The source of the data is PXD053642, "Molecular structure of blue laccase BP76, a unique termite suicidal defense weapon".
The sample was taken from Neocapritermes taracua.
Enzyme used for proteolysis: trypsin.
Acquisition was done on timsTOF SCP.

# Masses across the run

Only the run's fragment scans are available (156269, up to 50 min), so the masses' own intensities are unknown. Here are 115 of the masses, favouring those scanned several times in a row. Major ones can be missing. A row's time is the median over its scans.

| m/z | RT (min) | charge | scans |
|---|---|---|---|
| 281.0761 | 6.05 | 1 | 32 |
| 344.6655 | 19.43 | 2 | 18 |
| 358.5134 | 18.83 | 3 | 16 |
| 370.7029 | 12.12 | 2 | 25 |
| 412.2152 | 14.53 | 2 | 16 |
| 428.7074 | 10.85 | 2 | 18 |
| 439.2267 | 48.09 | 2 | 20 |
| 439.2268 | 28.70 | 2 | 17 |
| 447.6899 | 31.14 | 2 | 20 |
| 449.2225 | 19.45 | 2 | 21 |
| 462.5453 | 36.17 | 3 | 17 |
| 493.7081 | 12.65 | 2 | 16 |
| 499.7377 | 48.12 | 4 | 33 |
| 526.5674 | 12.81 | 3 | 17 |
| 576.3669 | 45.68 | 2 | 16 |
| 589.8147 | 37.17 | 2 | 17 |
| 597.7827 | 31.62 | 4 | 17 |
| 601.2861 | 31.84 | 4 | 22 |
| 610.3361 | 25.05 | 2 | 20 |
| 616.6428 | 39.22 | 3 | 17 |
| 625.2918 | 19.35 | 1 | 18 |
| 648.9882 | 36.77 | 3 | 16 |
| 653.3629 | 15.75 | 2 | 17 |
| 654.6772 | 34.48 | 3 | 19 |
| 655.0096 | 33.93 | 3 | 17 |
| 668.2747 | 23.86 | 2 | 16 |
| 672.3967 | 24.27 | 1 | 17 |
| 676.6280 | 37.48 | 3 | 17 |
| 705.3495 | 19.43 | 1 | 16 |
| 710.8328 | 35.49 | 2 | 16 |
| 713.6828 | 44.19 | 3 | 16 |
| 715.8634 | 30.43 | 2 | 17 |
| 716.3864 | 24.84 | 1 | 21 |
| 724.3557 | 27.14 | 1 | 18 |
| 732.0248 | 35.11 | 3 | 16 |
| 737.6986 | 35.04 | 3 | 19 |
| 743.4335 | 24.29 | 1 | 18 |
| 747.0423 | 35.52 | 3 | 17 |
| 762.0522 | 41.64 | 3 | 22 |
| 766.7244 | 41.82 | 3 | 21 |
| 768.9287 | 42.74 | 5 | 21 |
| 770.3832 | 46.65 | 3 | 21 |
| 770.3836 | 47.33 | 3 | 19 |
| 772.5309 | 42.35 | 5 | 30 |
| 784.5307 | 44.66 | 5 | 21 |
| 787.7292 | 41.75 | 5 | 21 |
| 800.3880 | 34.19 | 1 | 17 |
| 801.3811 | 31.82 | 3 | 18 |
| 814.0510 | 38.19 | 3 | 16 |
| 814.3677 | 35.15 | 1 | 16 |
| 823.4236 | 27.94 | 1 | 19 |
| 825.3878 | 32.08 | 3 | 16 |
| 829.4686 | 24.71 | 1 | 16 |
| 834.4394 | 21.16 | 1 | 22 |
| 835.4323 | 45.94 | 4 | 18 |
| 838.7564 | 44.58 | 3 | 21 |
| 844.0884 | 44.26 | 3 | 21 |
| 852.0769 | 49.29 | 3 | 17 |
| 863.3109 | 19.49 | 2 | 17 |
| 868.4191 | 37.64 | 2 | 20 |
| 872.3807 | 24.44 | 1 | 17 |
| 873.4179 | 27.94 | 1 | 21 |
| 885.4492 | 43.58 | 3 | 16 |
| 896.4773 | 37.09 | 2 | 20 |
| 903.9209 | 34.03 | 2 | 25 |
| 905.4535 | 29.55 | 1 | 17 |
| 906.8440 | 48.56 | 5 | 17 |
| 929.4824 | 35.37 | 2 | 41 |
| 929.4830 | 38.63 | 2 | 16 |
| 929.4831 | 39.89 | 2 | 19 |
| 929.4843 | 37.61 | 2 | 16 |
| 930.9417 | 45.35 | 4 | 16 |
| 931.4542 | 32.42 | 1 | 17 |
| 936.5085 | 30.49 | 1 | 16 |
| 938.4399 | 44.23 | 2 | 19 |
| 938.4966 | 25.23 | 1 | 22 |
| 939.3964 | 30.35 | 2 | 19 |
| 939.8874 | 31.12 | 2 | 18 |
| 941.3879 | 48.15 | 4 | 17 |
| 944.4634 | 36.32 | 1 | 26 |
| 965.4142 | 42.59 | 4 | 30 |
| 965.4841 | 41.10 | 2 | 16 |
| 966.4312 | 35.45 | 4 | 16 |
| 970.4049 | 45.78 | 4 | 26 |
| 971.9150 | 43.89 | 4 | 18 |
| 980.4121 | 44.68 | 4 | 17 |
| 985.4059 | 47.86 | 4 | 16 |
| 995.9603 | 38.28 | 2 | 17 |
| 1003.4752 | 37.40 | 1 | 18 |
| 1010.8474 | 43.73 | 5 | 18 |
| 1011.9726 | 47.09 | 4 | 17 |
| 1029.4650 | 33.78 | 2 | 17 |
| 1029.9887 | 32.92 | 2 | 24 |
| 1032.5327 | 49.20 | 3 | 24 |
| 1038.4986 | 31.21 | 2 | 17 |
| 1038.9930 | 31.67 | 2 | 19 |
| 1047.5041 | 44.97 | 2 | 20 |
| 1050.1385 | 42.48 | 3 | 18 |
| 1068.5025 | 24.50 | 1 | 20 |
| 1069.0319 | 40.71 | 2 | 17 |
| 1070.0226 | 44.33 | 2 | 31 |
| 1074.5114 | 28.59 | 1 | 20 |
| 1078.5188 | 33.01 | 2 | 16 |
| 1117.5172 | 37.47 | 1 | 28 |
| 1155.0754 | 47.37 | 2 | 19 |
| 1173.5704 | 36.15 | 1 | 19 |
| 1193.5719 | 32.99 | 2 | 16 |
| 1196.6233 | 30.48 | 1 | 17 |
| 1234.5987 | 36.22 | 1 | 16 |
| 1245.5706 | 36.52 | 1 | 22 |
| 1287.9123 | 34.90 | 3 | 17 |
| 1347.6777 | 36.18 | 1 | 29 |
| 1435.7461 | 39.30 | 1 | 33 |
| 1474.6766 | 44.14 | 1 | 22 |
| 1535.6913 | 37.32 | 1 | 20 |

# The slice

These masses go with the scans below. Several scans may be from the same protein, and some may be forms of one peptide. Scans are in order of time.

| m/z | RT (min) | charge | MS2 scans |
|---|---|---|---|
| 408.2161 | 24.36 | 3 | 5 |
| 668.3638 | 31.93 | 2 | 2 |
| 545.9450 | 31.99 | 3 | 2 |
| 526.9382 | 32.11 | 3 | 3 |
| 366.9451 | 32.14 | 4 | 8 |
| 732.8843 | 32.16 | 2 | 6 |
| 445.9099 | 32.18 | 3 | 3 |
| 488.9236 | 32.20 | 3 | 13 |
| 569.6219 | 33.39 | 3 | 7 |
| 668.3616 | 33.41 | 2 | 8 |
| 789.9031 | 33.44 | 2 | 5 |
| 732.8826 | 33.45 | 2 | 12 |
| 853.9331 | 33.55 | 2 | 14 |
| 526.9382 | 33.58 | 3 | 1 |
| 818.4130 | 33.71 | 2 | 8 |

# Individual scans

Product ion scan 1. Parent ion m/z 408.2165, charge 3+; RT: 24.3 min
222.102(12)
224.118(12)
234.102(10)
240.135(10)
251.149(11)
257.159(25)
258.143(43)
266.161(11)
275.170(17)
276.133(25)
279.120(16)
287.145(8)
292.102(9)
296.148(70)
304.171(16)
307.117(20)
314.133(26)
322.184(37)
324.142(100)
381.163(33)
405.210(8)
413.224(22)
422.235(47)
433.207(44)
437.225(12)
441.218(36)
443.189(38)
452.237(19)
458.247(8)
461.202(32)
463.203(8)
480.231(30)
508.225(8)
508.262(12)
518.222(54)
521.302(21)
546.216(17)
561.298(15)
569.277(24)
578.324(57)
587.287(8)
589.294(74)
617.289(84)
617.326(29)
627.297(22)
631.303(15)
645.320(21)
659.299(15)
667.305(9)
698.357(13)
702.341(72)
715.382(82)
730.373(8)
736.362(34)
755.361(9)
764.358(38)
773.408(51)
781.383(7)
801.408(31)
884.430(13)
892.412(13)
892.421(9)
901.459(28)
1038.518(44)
Putative peptide: AIHWHGVFQK [99%]
From: Laccase BP76 (A0A0S3AND7, Neocapritermes taracua)
Peak assignments: 275.170 y2 | 422.235 y3 | 521.302 y4 | 578.324 y5 | 715.382 y6 | 901.459 y7 | 1038.518 y8 | 322.184 b3 | 508.262 b4 | 645.320 b5 | 702.341 b6 | 801.408 b7 | 257.159 y2-H2O | 258.143 y2-NH3 | 405.210 y3-NH3 | 561.298 y5-NH3 | 698.357 y6-NH3 | 884.430 y7-NH3 | 304.171 b3-H2O | 617.326 a5 | 773.408 a7 | 381.163 int(WHG) | 437.225 int(IHW) | 441.218 int(HGVF) | 461.202 int(HWH) | 480.231 int(WHGV) | 518.222 int(HWHG)

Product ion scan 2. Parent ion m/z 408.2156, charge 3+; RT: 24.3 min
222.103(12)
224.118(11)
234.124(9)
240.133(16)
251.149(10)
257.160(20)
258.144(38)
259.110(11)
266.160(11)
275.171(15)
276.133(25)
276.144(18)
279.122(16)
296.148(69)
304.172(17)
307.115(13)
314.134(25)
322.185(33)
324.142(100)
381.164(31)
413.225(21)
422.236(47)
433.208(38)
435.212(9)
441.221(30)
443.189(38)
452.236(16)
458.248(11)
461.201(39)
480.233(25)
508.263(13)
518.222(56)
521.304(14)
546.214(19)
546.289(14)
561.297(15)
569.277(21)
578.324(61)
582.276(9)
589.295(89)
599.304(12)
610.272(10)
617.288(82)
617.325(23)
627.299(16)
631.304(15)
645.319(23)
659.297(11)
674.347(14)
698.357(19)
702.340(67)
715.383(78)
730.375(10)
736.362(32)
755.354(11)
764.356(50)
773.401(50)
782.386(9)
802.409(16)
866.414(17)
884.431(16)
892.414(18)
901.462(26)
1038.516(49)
Same precursor as scan 1 and at about the same time. The peaks in common include scan 1's b6, y2, y3, y4, y5, y6, y7 and y8.
Putative peptide: AIHWHGVFQK [99%]
From: Laccase BP76 (A0A0S3AND7, Neocapritermes taracua)
Peak assignments: 275.171 y2 | 422.236 y3 | 521.304 y4 | 578.324 y5 | 715.383 y6 | 901.462 y7 | 1038.516 y8 | 322.185 b3 | 508.263 b4 | 645.319 b5 | 702.340 b6 | 257.160 y2-H2O | 258.144 y2-NH3 | 561.297 y5-NH3 | 698.357 y6-NH3 | 884.431 y7-NH3 | 304.172 b3-H2O | 617.325 a5 | 674.347 a6 | 381.164 int(WHG) | 441.221 int(HGVF) | 461.201 int(HWH) | 480.233 int(WHGV) | 518.222 int(HWHG)

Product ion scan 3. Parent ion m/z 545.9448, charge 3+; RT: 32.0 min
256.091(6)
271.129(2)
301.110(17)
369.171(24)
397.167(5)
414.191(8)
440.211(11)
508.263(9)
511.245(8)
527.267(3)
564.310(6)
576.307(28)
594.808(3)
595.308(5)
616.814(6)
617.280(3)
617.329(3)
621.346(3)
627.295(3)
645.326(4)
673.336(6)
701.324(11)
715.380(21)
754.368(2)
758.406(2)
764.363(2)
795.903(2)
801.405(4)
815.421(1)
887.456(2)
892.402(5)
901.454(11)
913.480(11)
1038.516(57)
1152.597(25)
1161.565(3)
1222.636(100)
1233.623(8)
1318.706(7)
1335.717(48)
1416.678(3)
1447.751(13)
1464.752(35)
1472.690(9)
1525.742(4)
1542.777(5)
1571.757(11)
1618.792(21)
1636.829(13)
Compared with scan 1, this peptide measures about 413.18 Da heavier. Shared peaks include that scan's y6, y7 and y8.
Putative peptide: GNELAIHWHGVFQK [99%]
From: Laccase BP76 (A0A0S3AND7, Neocapritermes taracua)
Peak assignments: 715.380 y6 | 901.454 y7 | 1038.516 y8 | 576.307 y9++ | 1222.636 y10 | 1335.717 y11 | 1464.752 y12 | 301.110 b3 | 414.191 b4 | 511.245 y8-NH3++ | 1318.706 y11-NH3 | 1447.751 y12-NH3 | 397.167 b4-NH3 | 1472.690 b13-NH3 | 508.263 int(AIHW)

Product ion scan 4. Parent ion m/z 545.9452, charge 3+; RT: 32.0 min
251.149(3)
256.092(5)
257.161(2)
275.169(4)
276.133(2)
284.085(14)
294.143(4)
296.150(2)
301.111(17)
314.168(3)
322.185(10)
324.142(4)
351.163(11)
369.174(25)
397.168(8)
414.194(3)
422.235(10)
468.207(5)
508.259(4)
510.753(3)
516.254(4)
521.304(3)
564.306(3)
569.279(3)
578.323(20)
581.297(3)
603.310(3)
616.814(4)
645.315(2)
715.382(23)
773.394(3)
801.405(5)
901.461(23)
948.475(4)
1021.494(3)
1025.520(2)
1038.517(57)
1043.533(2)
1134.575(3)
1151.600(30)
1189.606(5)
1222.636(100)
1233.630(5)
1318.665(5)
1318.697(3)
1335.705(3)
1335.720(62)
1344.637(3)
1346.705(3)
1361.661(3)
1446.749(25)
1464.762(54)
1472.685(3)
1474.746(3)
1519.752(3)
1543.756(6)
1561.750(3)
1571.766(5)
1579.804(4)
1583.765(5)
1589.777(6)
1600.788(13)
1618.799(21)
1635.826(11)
The same precursor as scan 3 and at about the same time. The peaks in common include scan 3's b3, b4, y6, y7, y8, y10, y11 and y12.
Putative peptide: GNELAIHWHGVFQK [99%]
From: Laccase BP76 (A0A0S3AND7, Neocapritermes taracua)
Peak assignments: 275.169 y2 | 422.235 y3 | 521.304 y4 | 578.323 y5 | 715.382 y6 | 901.461 y7 | 1038.517 y8 | 1151.600 y9 | 1222.636 y10 | 1335.720 y11 | 1464.762 y12 | 301.111 b3 | 414.194 b4 | 1361.661 b12 | 257.161 y2-H2O | 1021.494 y8-NH3 | 1134.575 y9-NH3 | 603.310 y10-NH3++ | 1318.697 y11-NH3 | 1446.749 y12-H2O | 284.085 b3-NH3 | 397.168 b4-NH3 | 468.207 b5-NH3 | 1344.637 b12-NH3 | 1472.685 b13-NH3 | 1635.826 parent | 251.149 int(IH) | 276.133 int(FQ) | 296.150 int(HW-CO) | 314.168 int(ELA) | 322.185 int(AIH) | 324.142 int(HW) | 508.259 int(AIHW)

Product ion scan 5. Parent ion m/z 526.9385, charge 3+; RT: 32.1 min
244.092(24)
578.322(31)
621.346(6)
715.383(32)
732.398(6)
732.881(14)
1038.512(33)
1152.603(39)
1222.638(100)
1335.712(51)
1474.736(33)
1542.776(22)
Compared with scan 3, the neutral mass is about 57.02 Da lighter. The peaks in common include that scan's y6, y8, y10 and y11. Shifted by that mass: that scan's b3 to 244.092 (b2 here).
Putative peptide: NELAIHWHGVFQK [99%]
From: Laccase BP76 (A0A0S3AND7, Neocapritermes taracua)
Peak assignments: 578.322 y5 | 715.383 y6 | 1038.512 y8 | 1222.638 y10 | 1335.712 y11 | 732.881 y12++ | 244.092 b2

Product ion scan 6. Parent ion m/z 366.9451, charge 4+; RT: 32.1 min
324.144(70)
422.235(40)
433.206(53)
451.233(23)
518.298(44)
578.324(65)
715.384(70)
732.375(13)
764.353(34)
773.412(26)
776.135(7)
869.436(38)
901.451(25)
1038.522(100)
Compared with scan 5, the neutral mass is about 114.04 Da lighter. Recurring here: that scan's y5, y6 and y8.
Putative peptide: ELAIHWHGVFQK [90%]
From: Laccase BP76 (A0A0S3AND7, Neocapritermes taracua)
Peak assignments: 422.235 y3 | 578.324 y5 | 715.384 y6 | 901.451 y7 | 451.233 y7++ | 1038.522 y8 | 732.375 b6-H2O | 869.436 b7-H2O | 324.144 int(HW)

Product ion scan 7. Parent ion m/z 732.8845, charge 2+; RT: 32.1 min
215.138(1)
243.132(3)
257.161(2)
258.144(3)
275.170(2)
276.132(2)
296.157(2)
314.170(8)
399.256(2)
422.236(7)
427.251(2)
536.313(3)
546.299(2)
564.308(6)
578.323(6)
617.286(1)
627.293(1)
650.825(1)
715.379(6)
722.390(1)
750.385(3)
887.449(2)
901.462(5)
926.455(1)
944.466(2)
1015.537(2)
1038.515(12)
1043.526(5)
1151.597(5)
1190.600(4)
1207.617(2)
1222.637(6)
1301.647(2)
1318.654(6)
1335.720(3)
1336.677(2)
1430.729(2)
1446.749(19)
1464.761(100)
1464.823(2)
Same neutral mass as scan 6, in a different charge state and at about the same time. Shared peaks include scan 6's y3, y5, y6, y7 and y8.
Putative peptide: ELAIHWHGVFQK [99%]
From: Laccase BP76 (A0A0S3AND7, Neocapritermes taracua)
Peak assignments: 275.170 y2 | 422.236 y3 | 578.323 y5 | 715.379 y6 | 901.462 y7 | 1038.515 y8 | 1151.597 y9 | 1222.637 y10 | 1335.720 y11 | 243.132 b2 | 314.170 b3 | 427.251 b4 | 564.308 b5 | 750.385 b6 | 887.449 b7 | 944.466 b8 | 1043.526 b9 | 1190.600 b10 | 1318.654 b11 | 257.161 y2-H2O | 258.144 y2-NH3 | 296.157 b3-H2O | 546.299 b5-H2O | 926.455 b8-H2O | 650.825 b11-H2O++ | 215.138 a2 | 399.256 a4 | 536.313 a5 | 722.390 a6 | 1015.537 a9 | 1464.761 parent | 276.132 int(FQ)

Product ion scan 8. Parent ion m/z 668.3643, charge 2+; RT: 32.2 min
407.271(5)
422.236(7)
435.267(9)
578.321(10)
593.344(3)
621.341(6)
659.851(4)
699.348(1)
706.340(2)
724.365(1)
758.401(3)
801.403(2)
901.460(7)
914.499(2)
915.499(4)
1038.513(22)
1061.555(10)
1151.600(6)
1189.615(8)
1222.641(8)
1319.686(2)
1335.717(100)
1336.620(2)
Compared with scan 1, this peptide measures about 113.09 Da heavier. The peaks in common include that scan's y3, y5, y7 and y8. Shifted by that mass: that scan's b3 to 435.267 (b4 here), b4 to 621.341 (b5 here), b5 to 758.401 (b6 here), b7 to 914.499 (b8 here).
Putative peptide: LAIHWHGVFQK [99%]
From: Laccase BP76 (A0A0S3AND7, Neocapritermes taracua)
Peak assignments: 422.236 y3 | 578.321 y5 | 901.460 y7 | 1038.513 y8 | 1151.600 y9 | 1222.641 y10 | 435.267 b4 | 621.341 b5 | 758.401 b6 | 914.499 b8 | 1061.555 b9 | 1189.615 b10 | 407.271 a4 | 659.851 parent-NH3++ | 1335.717 parent

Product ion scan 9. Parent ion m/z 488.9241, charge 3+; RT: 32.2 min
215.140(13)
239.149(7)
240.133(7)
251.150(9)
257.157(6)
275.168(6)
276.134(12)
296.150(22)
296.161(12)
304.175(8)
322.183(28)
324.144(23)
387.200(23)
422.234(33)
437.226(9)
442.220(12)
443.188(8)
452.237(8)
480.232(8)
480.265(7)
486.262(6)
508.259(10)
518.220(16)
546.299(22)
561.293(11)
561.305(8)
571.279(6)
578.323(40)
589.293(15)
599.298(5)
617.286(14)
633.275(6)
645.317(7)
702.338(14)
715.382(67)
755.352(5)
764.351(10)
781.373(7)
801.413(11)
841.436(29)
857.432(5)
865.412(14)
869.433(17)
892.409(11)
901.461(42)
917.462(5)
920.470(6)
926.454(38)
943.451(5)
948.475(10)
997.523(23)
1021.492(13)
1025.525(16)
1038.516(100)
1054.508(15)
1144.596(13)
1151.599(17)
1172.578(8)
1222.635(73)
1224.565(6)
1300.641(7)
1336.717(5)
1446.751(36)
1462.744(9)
Same neutral mass as scan 6, at another charge and at about the same time. Shared peaks include scan 6's y3, y5, y6, y7 and y8.
Putative peptide: ELAIHWHGVFQK [99%]
From: Laccase BP76 (A0A0S3AND7, Neocapritermes taracua)
Peak assignments: 275.168 y2 | 422.234 y3 | 578.323 y5 | 715.382 y6 | 901.461 y7 | 1038.516 y8 | 1151.599 y9 | 1222.635 y10 | 257.157 y2-H2O | 561.293 y5-NH3 | 1021.492 y8-NH3 | 546.299 b5-H2O | 869.433 b7-H2O | 926.454 b8-H2O | 1025.525 b9-H2O | 1172.578 b10-H2O | 1300.641 b11-H2O | 276.134 int(FQ) | 296.150 int(HW-CO) | 322.183 int(AIH) | 324.144 int(HW) | 437.226 int(IHW) | 480.232 int(WHGV) | 508.259 int(AIHW) | 518.220 int(HWHG)

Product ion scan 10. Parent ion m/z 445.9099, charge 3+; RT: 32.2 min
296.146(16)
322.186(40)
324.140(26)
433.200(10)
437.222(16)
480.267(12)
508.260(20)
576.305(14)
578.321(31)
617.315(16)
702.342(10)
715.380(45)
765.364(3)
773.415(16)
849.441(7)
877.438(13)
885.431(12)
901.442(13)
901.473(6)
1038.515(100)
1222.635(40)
The same neutral mass as scan 8, in a different charge state and at about the same time. The peaks in common include that scan's y5, y8 and y10.
Putative peptide: LAIHWHGVFQK [99%]
From: Laccase BP76 (A0A0S3AND7, Neocapritermes taracua)
Peak assignments: 578.321 y5 | 715.380 y6 | 1038.515 y8 | 576.305 y9++ | 1222.635 y10 | 296.146 int(HW-CO) | 322.186 int(AIH) | 324.140 int(HW) | 437.222 int(IHW) | 508.260 int(AIHW)

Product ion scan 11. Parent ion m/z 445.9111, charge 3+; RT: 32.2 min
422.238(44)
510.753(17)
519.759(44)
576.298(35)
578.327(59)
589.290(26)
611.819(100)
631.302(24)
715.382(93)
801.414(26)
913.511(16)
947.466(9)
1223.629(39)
Same precursor as scan 10 and at about the same time. Shared peaks include that scan's y5, y6 and y9++.
Putative peptide: LAIHWHGVFQK [99%]
From: Laccase BP76 (A0A0S3AND7, Neocapritermes taracua)
Peak assignments: 422.238 y3 | 578.327 y5 | 715.382 y6 | 519.759 y8++ | 576.298 y9++ | 611.819 y10++

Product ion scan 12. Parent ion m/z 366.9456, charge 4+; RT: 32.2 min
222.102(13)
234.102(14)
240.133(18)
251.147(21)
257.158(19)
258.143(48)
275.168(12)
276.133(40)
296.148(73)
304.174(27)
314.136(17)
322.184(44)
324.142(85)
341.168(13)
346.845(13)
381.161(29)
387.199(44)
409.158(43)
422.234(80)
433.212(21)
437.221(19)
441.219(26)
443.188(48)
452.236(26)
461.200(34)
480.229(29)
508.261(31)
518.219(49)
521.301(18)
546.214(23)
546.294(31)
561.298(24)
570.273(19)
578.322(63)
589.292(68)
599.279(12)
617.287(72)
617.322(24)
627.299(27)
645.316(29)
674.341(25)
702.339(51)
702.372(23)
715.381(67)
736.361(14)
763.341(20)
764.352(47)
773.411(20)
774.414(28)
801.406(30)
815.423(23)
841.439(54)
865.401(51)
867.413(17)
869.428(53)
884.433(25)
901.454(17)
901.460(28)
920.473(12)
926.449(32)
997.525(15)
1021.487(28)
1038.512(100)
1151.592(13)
The same neutral mass as scan 7, in a different charge state and at about the same time. Recurring here: scan 7's y2, y3, y5, y6, y7, y8 and y9.
Putative peptide: ELAIHWHGVFQK [99%]
From: Laccase BP76 (A0A0S3AND7, Neocapritermes taracua)
Peak assignments: 275.168 y2 | 422.234 y3 | 521.301 y4 | 578.322 y5 | 715.381 y6 | 901.460 y7 | 1038.512 y8 | 346.845 y8+++ | 1151.592 y9 | 257.158 y2-H2O | 258.143 y2-NH3 | 561.298 y5-NH3 | 884.433 y7-NH3 | 1021.487 y8-NH3 | 546.294 b5-H2O | 869.428 b7-H2O | 926.449 b8-H2O | 322.184 int(AIH) | 381.161 int(WHG) | 437.221 int(IHW) | 441.219 int(HGVF) | 461.200 int(HWH) | 480.229 int(WHGV) | 508.261 int(AIHW) | 518.219 int(HWHG)

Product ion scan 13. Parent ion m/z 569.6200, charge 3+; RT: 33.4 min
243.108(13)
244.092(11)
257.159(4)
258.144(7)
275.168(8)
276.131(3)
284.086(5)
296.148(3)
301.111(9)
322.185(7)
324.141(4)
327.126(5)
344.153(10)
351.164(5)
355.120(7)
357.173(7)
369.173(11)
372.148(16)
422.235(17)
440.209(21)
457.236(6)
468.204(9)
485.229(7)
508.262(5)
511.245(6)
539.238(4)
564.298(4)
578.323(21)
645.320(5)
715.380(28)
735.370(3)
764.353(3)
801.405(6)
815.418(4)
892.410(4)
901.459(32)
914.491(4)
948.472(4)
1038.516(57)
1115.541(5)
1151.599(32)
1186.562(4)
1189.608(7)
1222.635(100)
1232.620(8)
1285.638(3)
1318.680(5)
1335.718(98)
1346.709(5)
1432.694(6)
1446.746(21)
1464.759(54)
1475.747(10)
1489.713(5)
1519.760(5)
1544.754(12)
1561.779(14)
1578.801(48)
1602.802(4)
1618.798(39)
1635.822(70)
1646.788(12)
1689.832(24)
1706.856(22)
Relative to scan 4, this peptide measures about 71.02 Da heavier. The peaks in common include scan 4's y5, y6, y7, y8, y9, y10, y11 and y12. Shifted by that mass: scan 4's b4 to 485.229 (b5 here), b12 to 1432.694 (b13 here).
Putative peptide: AGNELAIHWHGVFQK [90%]
From: Laccase BP76 (A0A0S3AND7, Neocapritermes taracua)
Peak assignments: 275.168 y2 | 422.235 y3 | 578.323 y5 | 715.380 y6 | 901.459 y7 | 1038.516 y8 | 1151.599 y9 | 1222.635 y10 | 1335.718 y11 | 1464.759 y12 | 1578.801 y13 | 1635.822 y14 | 243.108 b3 | 372.148 b4 | 485.229 b5 | 1186.562 b11 | 1285.638 b12 | 1432.694 b13 | 257.159 y2-H2O | 258.144 y2-NH3 | 511.245 y8-NH3++ | 1318.680 y11-NH3 | 1446.746 y12-H2O | 1561.779 y13-NH3 | 1618.798 y14-NH3 | 355.120 b4-NH3 | 468.204 b5-NH3 | 539.238 b6-NH3 | 344.153 a4 | 457.236 a5 | 1706.856 parent | 244.092 int(NE) | 276.131 int(FQ) | 296.148 int(HW-CO) | 301.111 int(GNE) | 322.185 int(AIH) | 324.141 int(HW) | 357.173 int(NEL) | 508.262 int(AIHW)

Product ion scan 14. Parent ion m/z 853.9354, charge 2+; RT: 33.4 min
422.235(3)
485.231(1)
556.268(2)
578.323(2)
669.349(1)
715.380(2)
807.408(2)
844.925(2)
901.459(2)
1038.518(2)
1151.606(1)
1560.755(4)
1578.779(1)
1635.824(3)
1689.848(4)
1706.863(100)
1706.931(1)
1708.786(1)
The same neutral mass as scan 13, at another charge and at about the same time. Recurring here: that scan's b5, y3, y5, y6, y7, y8, y9 and y14.
Putative peptide: AGNELAIHWHGVFQK [99%]
From: Laccase BP76 (A0A0S3AND7, Neocapritermes taracua)
Peak assignments: 422.235 y3 | 578.323 y5 | 715.380 y6 | 901.459 y7 | 1038.518 y8 | 1151.606 y9 | 1635.824 y14 | 485.231 b5 | 556.268 b6 | 669.349 b7 | 1560.755 b14 | 844.925 parent-H2O++ | 1706.863 parent

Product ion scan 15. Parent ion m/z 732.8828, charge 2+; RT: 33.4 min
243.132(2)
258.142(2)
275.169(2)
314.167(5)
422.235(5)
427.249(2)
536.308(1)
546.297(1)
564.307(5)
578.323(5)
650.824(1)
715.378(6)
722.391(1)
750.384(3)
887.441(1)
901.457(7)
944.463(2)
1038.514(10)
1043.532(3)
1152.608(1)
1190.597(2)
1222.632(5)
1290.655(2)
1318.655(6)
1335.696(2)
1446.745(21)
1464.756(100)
The same neutral mass as scan 6, at another charge. Recurring here: scan 6's y3, y5, y6, y7 and y8.
Putative peptide: ELAIHWHGVFQK [99%]
From: Laccase BP76 (A0A0S3AND7, Neocapritermes taracua)
Peak assignments: 275.169 y2 | 422.235 y3 | 578.323 y5 | 715.378 y6 | 901.457 y7 | 1038.514 y8 | 1222.632 y10 | 243.132 b2 | 314.167 b3 | 427.249 b4 | 564.307 b5 | 750.384 b6 | 887.441 b7 | 944.463 b8 | 1043.532 b9 | 1190.597 b10 | 1318.655 b11 | 258.142 y2-NH3 | 546.297 b5-H2O | 650.824 b11-H2O++ | 722.391 a6 | 1290.655 a11 | 1464.756 parent

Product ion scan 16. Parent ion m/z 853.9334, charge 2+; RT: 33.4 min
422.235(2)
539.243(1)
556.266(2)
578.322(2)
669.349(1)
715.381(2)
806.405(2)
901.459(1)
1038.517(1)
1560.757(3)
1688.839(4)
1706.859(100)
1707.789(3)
Same precursor as scan 14 and at about the same time. Shared peaks include scan 14's b6, b7, b14, y3, y5, y6, y7 and y8.
Putative peptide: AGNELAIHWHGVFQK [90%]
From: Laccase BP76 (A0A0S3AND7, Neocapritermes taracua)
Peak assignments: 422.235 y3 | 578.322 y5 | 715.381 y6 | 901.459 y7 | 1038.517 y8 | 556.266 b6 | 669.349 b7 | 806.405 b8 | 1560.757 b14 | 539.243 b6-NH3 | 1706.859 parent

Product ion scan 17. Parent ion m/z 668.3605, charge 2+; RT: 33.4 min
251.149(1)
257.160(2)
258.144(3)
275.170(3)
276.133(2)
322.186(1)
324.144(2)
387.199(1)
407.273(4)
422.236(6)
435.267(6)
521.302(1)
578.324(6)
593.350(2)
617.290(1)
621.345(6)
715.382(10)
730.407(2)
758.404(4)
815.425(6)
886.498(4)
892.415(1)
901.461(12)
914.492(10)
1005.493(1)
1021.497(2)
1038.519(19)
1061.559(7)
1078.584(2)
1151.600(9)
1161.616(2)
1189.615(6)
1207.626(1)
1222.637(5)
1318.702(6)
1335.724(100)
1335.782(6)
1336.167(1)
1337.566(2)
The same neutral mass as scan 10, in a different charge state. The peaks in common include that scan's y5, y6, y8 and y10.
Putative peptide: LAIHWHGVFQK [99%]
From: Laccase BP76 (A0A0S3AND7, Neocapritermes taracua)
Peak assignments: 275.170 y2 | 422.236 y3 | 521.302 y4 | 578.324 y5 | 715.382 y6 | 901.461 y7 | 1038.519 y8 | 1151.600 y9 | 1222.637 y10 | 435.267 b4 | 621.345 b5 | 758.404 b6 | 815.425 b7 | 914.492 b8 | 1061.559 b9 | 1189.615 b10 | 257.160 y2-H2O | 258.144 y2-NH3 | 1021.497 y8-NH3 | 407.273 a4 | 593.350 a5 | 730.407 a6 | 886.498 a8 | 1161.616 a10 | 1335.724 parent | 251.149 int(IH) | 276.133 int(FQ) | 322.186 int(AIH) | 324.144 int(HW)

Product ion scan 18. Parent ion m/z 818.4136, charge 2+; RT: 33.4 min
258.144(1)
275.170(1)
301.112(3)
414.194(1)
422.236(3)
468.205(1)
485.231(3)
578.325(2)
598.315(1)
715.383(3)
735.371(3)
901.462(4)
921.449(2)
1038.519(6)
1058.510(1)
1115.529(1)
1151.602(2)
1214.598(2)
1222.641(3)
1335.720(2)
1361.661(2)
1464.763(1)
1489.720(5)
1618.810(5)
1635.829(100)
Same neutral mass as scan 3, in a different charge state. Shared peaks include that scan's b3, b4, y6, y7, y8, y10, y11 and y12.
Putative peptide: GNELAIHWHGVFQK [99%]
From: Laccase BP76 (A0A0S3AND7, Neocapritermes taracua)
Peak assignments: 275.170 y2 | 422.236 y3 | 578.325 y5 | 715.383 y6 | 901.462 y7 | 1038.519 y8 | 1151.602 y9 | 1222.641 y10 | 1335.720 y11 | 1464.763 y12 | 301.112 b3 | 414.194 b4 | 485.231 b5 | 598.315 b6 | 735.371 b7 | 921.449 b8 | 1058.510 b9 | 1115.529 b10 | 1214.598 b11 | 1361.661 b12 | 1489.720 b13 | 258.144 y2-NH3 | 468.205 b5-NH3 | 1635.829 parent

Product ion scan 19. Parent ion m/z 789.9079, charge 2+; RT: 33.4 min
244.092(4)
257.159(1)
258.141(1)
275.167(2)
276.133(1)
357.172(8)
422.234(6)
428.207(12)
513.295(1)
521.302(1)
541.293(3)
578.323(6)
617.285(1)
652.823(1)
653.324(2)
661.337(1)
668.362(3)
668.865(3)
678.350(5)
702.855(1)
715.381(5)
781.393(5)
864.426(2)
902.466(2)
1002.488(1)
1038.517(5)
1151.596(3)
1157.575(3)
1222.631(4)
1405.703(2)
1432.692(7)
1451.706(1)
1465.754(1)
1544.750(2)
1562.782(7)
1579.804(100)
The same neutral mass as scan 5, at another charge. The peaks in common include that scan's b2, y5, y6, y8 and y10.
Putative peptide: NELAIHWHGVFQK [99%]
From: Laccase BP76 (A0A0S3AND7, Neocapritermes taracua)
Peak assignments: 275.167 y2 | 422.234 y3 | 521.302 y4 | 578.323 y5 | 715.381 y6 | 1038.517 y8 | 1151.596 y9 | 1222.631 y10 | 668.362 y11++ | 244.092 b2 | 357.172 b3 | 428.207 b4 | 541.293 b5 | 678.350 b6 | 864.426 b7 | 1157.575 b10 | 652.823 b11++ | 1432.692 b12 | 257.159 y2-H2O | 258.141 y2-NH3 | 513.295 a5 | 781.393 parent-NH3++ | 276.133 int(FQ) | 653.324 b11++ M+1 | 668.865 y11++ M+1

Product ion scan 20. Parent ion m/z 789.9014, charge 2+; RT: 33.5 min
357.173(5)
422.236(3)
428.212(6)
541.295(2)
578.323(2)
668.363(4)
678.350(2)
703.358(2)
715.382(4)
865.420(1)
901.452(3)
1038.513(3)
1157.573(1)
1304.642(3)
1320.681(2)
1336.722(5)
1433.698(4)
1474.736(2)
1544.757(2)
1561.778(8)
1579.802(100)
Same neutral mass as scan 5, at another charge. Shared peaks include that scan's y5, y6 and y8.
Putative peptide: NELAIHWHGVFQK [99%]
From: Laccase BP76 (A0A0S3AND7, Neocapritermes taracua)
Peak assignments: 422.236 y3 | 578.323 y5 | 715.382 y6 | 901.452 y7 | 1038.513 y8 | 668.363 y11++ | 357.173 b3 | 428.212 b4 | 541.295 b5 | 678.350 b6 | 1157.573 b10 | 1304.642 b11

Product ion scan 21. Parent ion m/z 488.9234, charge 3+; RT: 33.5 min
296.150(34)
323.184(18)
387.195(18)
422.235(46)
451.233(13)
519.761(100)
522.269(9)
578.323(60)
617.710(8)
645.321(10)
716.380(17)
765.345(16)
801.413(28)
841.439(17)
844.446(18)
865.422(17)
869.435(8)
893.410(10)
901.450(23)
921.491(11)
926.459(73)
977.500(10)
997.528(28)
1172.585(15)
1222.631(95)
The same precursor as scan 9. Recurring here: scan 9's y3, y5, y7 and y10.
Putative peptide: ELAIHWHGVFQK [90%]
From: Laccase BP76 (A0A0S3AND7, Neocapritermes taracua)
Peak assignments: 422.235 y3 | 578.323 y5 | 901.450 y7 | 451.233 y7++ | 519.761 y8++ | 1222.631 y10 | 522.269 b9++ | 869.435 b7-H2O | 926.459 b8-H2O | 1172.585 b10-H2O

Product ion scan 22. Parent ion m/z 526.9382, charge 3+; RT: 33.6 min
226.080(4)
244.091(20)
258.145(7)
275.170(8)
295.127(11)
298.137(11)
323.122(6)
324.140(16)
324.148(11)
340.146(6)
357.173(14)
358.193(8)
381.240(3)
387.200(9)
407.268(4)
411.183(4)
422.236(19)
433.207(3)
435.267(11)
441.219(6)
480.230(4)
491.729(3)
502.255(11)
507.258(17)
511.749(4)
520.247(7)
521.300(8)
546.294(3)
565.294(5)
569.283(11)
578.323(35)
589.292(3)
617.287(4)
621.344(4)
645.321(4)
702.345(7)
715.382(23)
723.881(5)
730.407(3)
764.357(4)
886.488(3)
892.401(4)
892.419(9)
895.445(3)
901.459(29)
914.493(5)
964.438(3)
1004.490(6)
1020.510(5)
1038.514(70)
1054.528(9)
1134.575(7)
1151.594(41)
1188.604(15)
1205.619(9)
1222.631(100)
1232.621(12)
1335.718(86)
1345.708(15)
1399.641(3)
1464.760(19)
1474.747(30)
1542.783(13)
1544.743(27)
Same precursor as scan 5. The peaks in common include that scan's b2, y5, y6, y8, y10 and y11.
Putative peptide: NELAIHWHGVFQK [99%]
From: Laccase BP76 (A0A0S3AND7, Neocapritermes taracua)
Peak assignments: 275.170 y2 | 422.236 y3 | 521.300 y4 | 578.323 y5 | 715.382 y6 | 358.193 y6++ | 901.459 y7 | 1038.514 y8 | 1151.594 y9 | 1222.631 y10 | 1335.718 y11 | 1464.760 y12 | 244.091 b2 | 357.173 b3 | 258.145 y2-NH3 | 1134.575 y9-NH3 | 1205.619 y10-NH3 | 723.881 y12-H2O++ | 226.080 b2-H2O | 340.146 b3-NH3 | 411.183 b4-NH3 | 324.140 int(HW) | 435.267 int(LAIH) | 441.219 int(HGVF) | 480.230 int(WHGV)

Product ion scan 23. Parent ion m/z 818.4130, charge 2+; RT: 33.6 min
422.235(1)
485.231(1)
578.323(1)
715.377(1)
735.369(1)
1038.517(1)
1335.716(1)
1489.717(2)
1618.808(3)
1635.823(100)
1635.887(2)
The same neutral mass as scan 3, at another charge, but 2 min later. Shared peaks include scan 3's y6, y8 and y11.
Putative peptide: GNELAIHWHGVFQK [90%]
From: Laccase BP76 (A0A0S3AND7, Neocapritermes taracua)
Peak assignments: 422.235 y3 | 578.323 y5 | 715.377 y6 | 1038.517 y8 | 1335.716 y11 | 485.231 b5 | 735.369 b7 | 1489.717 b13 | 1635.823 parent

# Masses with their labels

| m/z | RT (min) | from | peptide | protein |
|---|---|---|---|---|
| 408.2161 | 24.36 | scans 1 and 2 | AIHWHGVFQK | Laccase BP76 (A0A0S3AND7) |
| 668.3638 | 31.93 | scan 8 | LAIHWHGVFQK | Laccase BP76 (A0A0S3AND7) |
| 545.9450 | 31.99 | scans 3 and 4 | GNELAIHWHGVFQK | Laccase BP76 (A0A0S3AND7) |
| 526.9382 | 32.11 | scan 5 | NELAIHWHGVFQK | Laccase BP76 (A0A0S3AND7) |
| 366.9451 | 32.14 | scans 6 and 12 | ELAIHWHGVFQK | Laccase BP76 (A0A0S3AND7) |
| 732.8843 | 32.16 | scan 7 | ELAIHWHGVFQK | Laccase BP76 (A0A0S3AND7) |
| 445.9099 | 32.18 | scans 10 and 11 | LAIHWHGVFQK | Laccase BP76 (A0A0S3AND7) |
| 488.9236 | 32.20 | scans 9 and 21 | ELAIHWHGVFQK | Laccase BP76 (A0A0S3AND7) |
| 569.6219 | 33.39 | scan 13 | AGNELAIHWHGVFQK | Laccase BP76 (A0A0S3AND7) |
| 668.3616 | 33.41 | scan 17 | LAIHWHGVFQK | Laccase BP76 (A0A0S3AND7) |
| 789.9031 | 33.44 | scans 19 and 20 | NELAIHWHGVFQK | Laccase BP76 (A0A0S3AND7) |
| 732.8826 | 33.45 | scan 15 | ELAIHWHGVFQK | Laccase BP76 (A0A0S3AND7) |
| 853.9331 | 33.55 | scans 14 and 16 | AGNELAIHWHGVFQK | Laccase BP76 (A0A0S3AND7) |
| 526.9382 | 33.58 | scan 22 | NELAIHWHGVFQK | Laccase BP76 (A0A0S3AND7) |
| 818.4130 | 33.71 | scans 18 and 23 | GNELAIHWHGVFQK | Laccase BP76 (A0A0S3AND7) |

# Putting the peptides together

- Scans 1, 2, 3, 4, 5, 6, 7, 8, 9, 10, 11, 12, 13, 14, 15, 16, 17, 18, 19, 20, 21, 22 and 23: 6 peptides of Laccase BP76 (A0A0S3AND7, Neocapritermes taracua). These scans cover residues 131-145 of its 657 residues.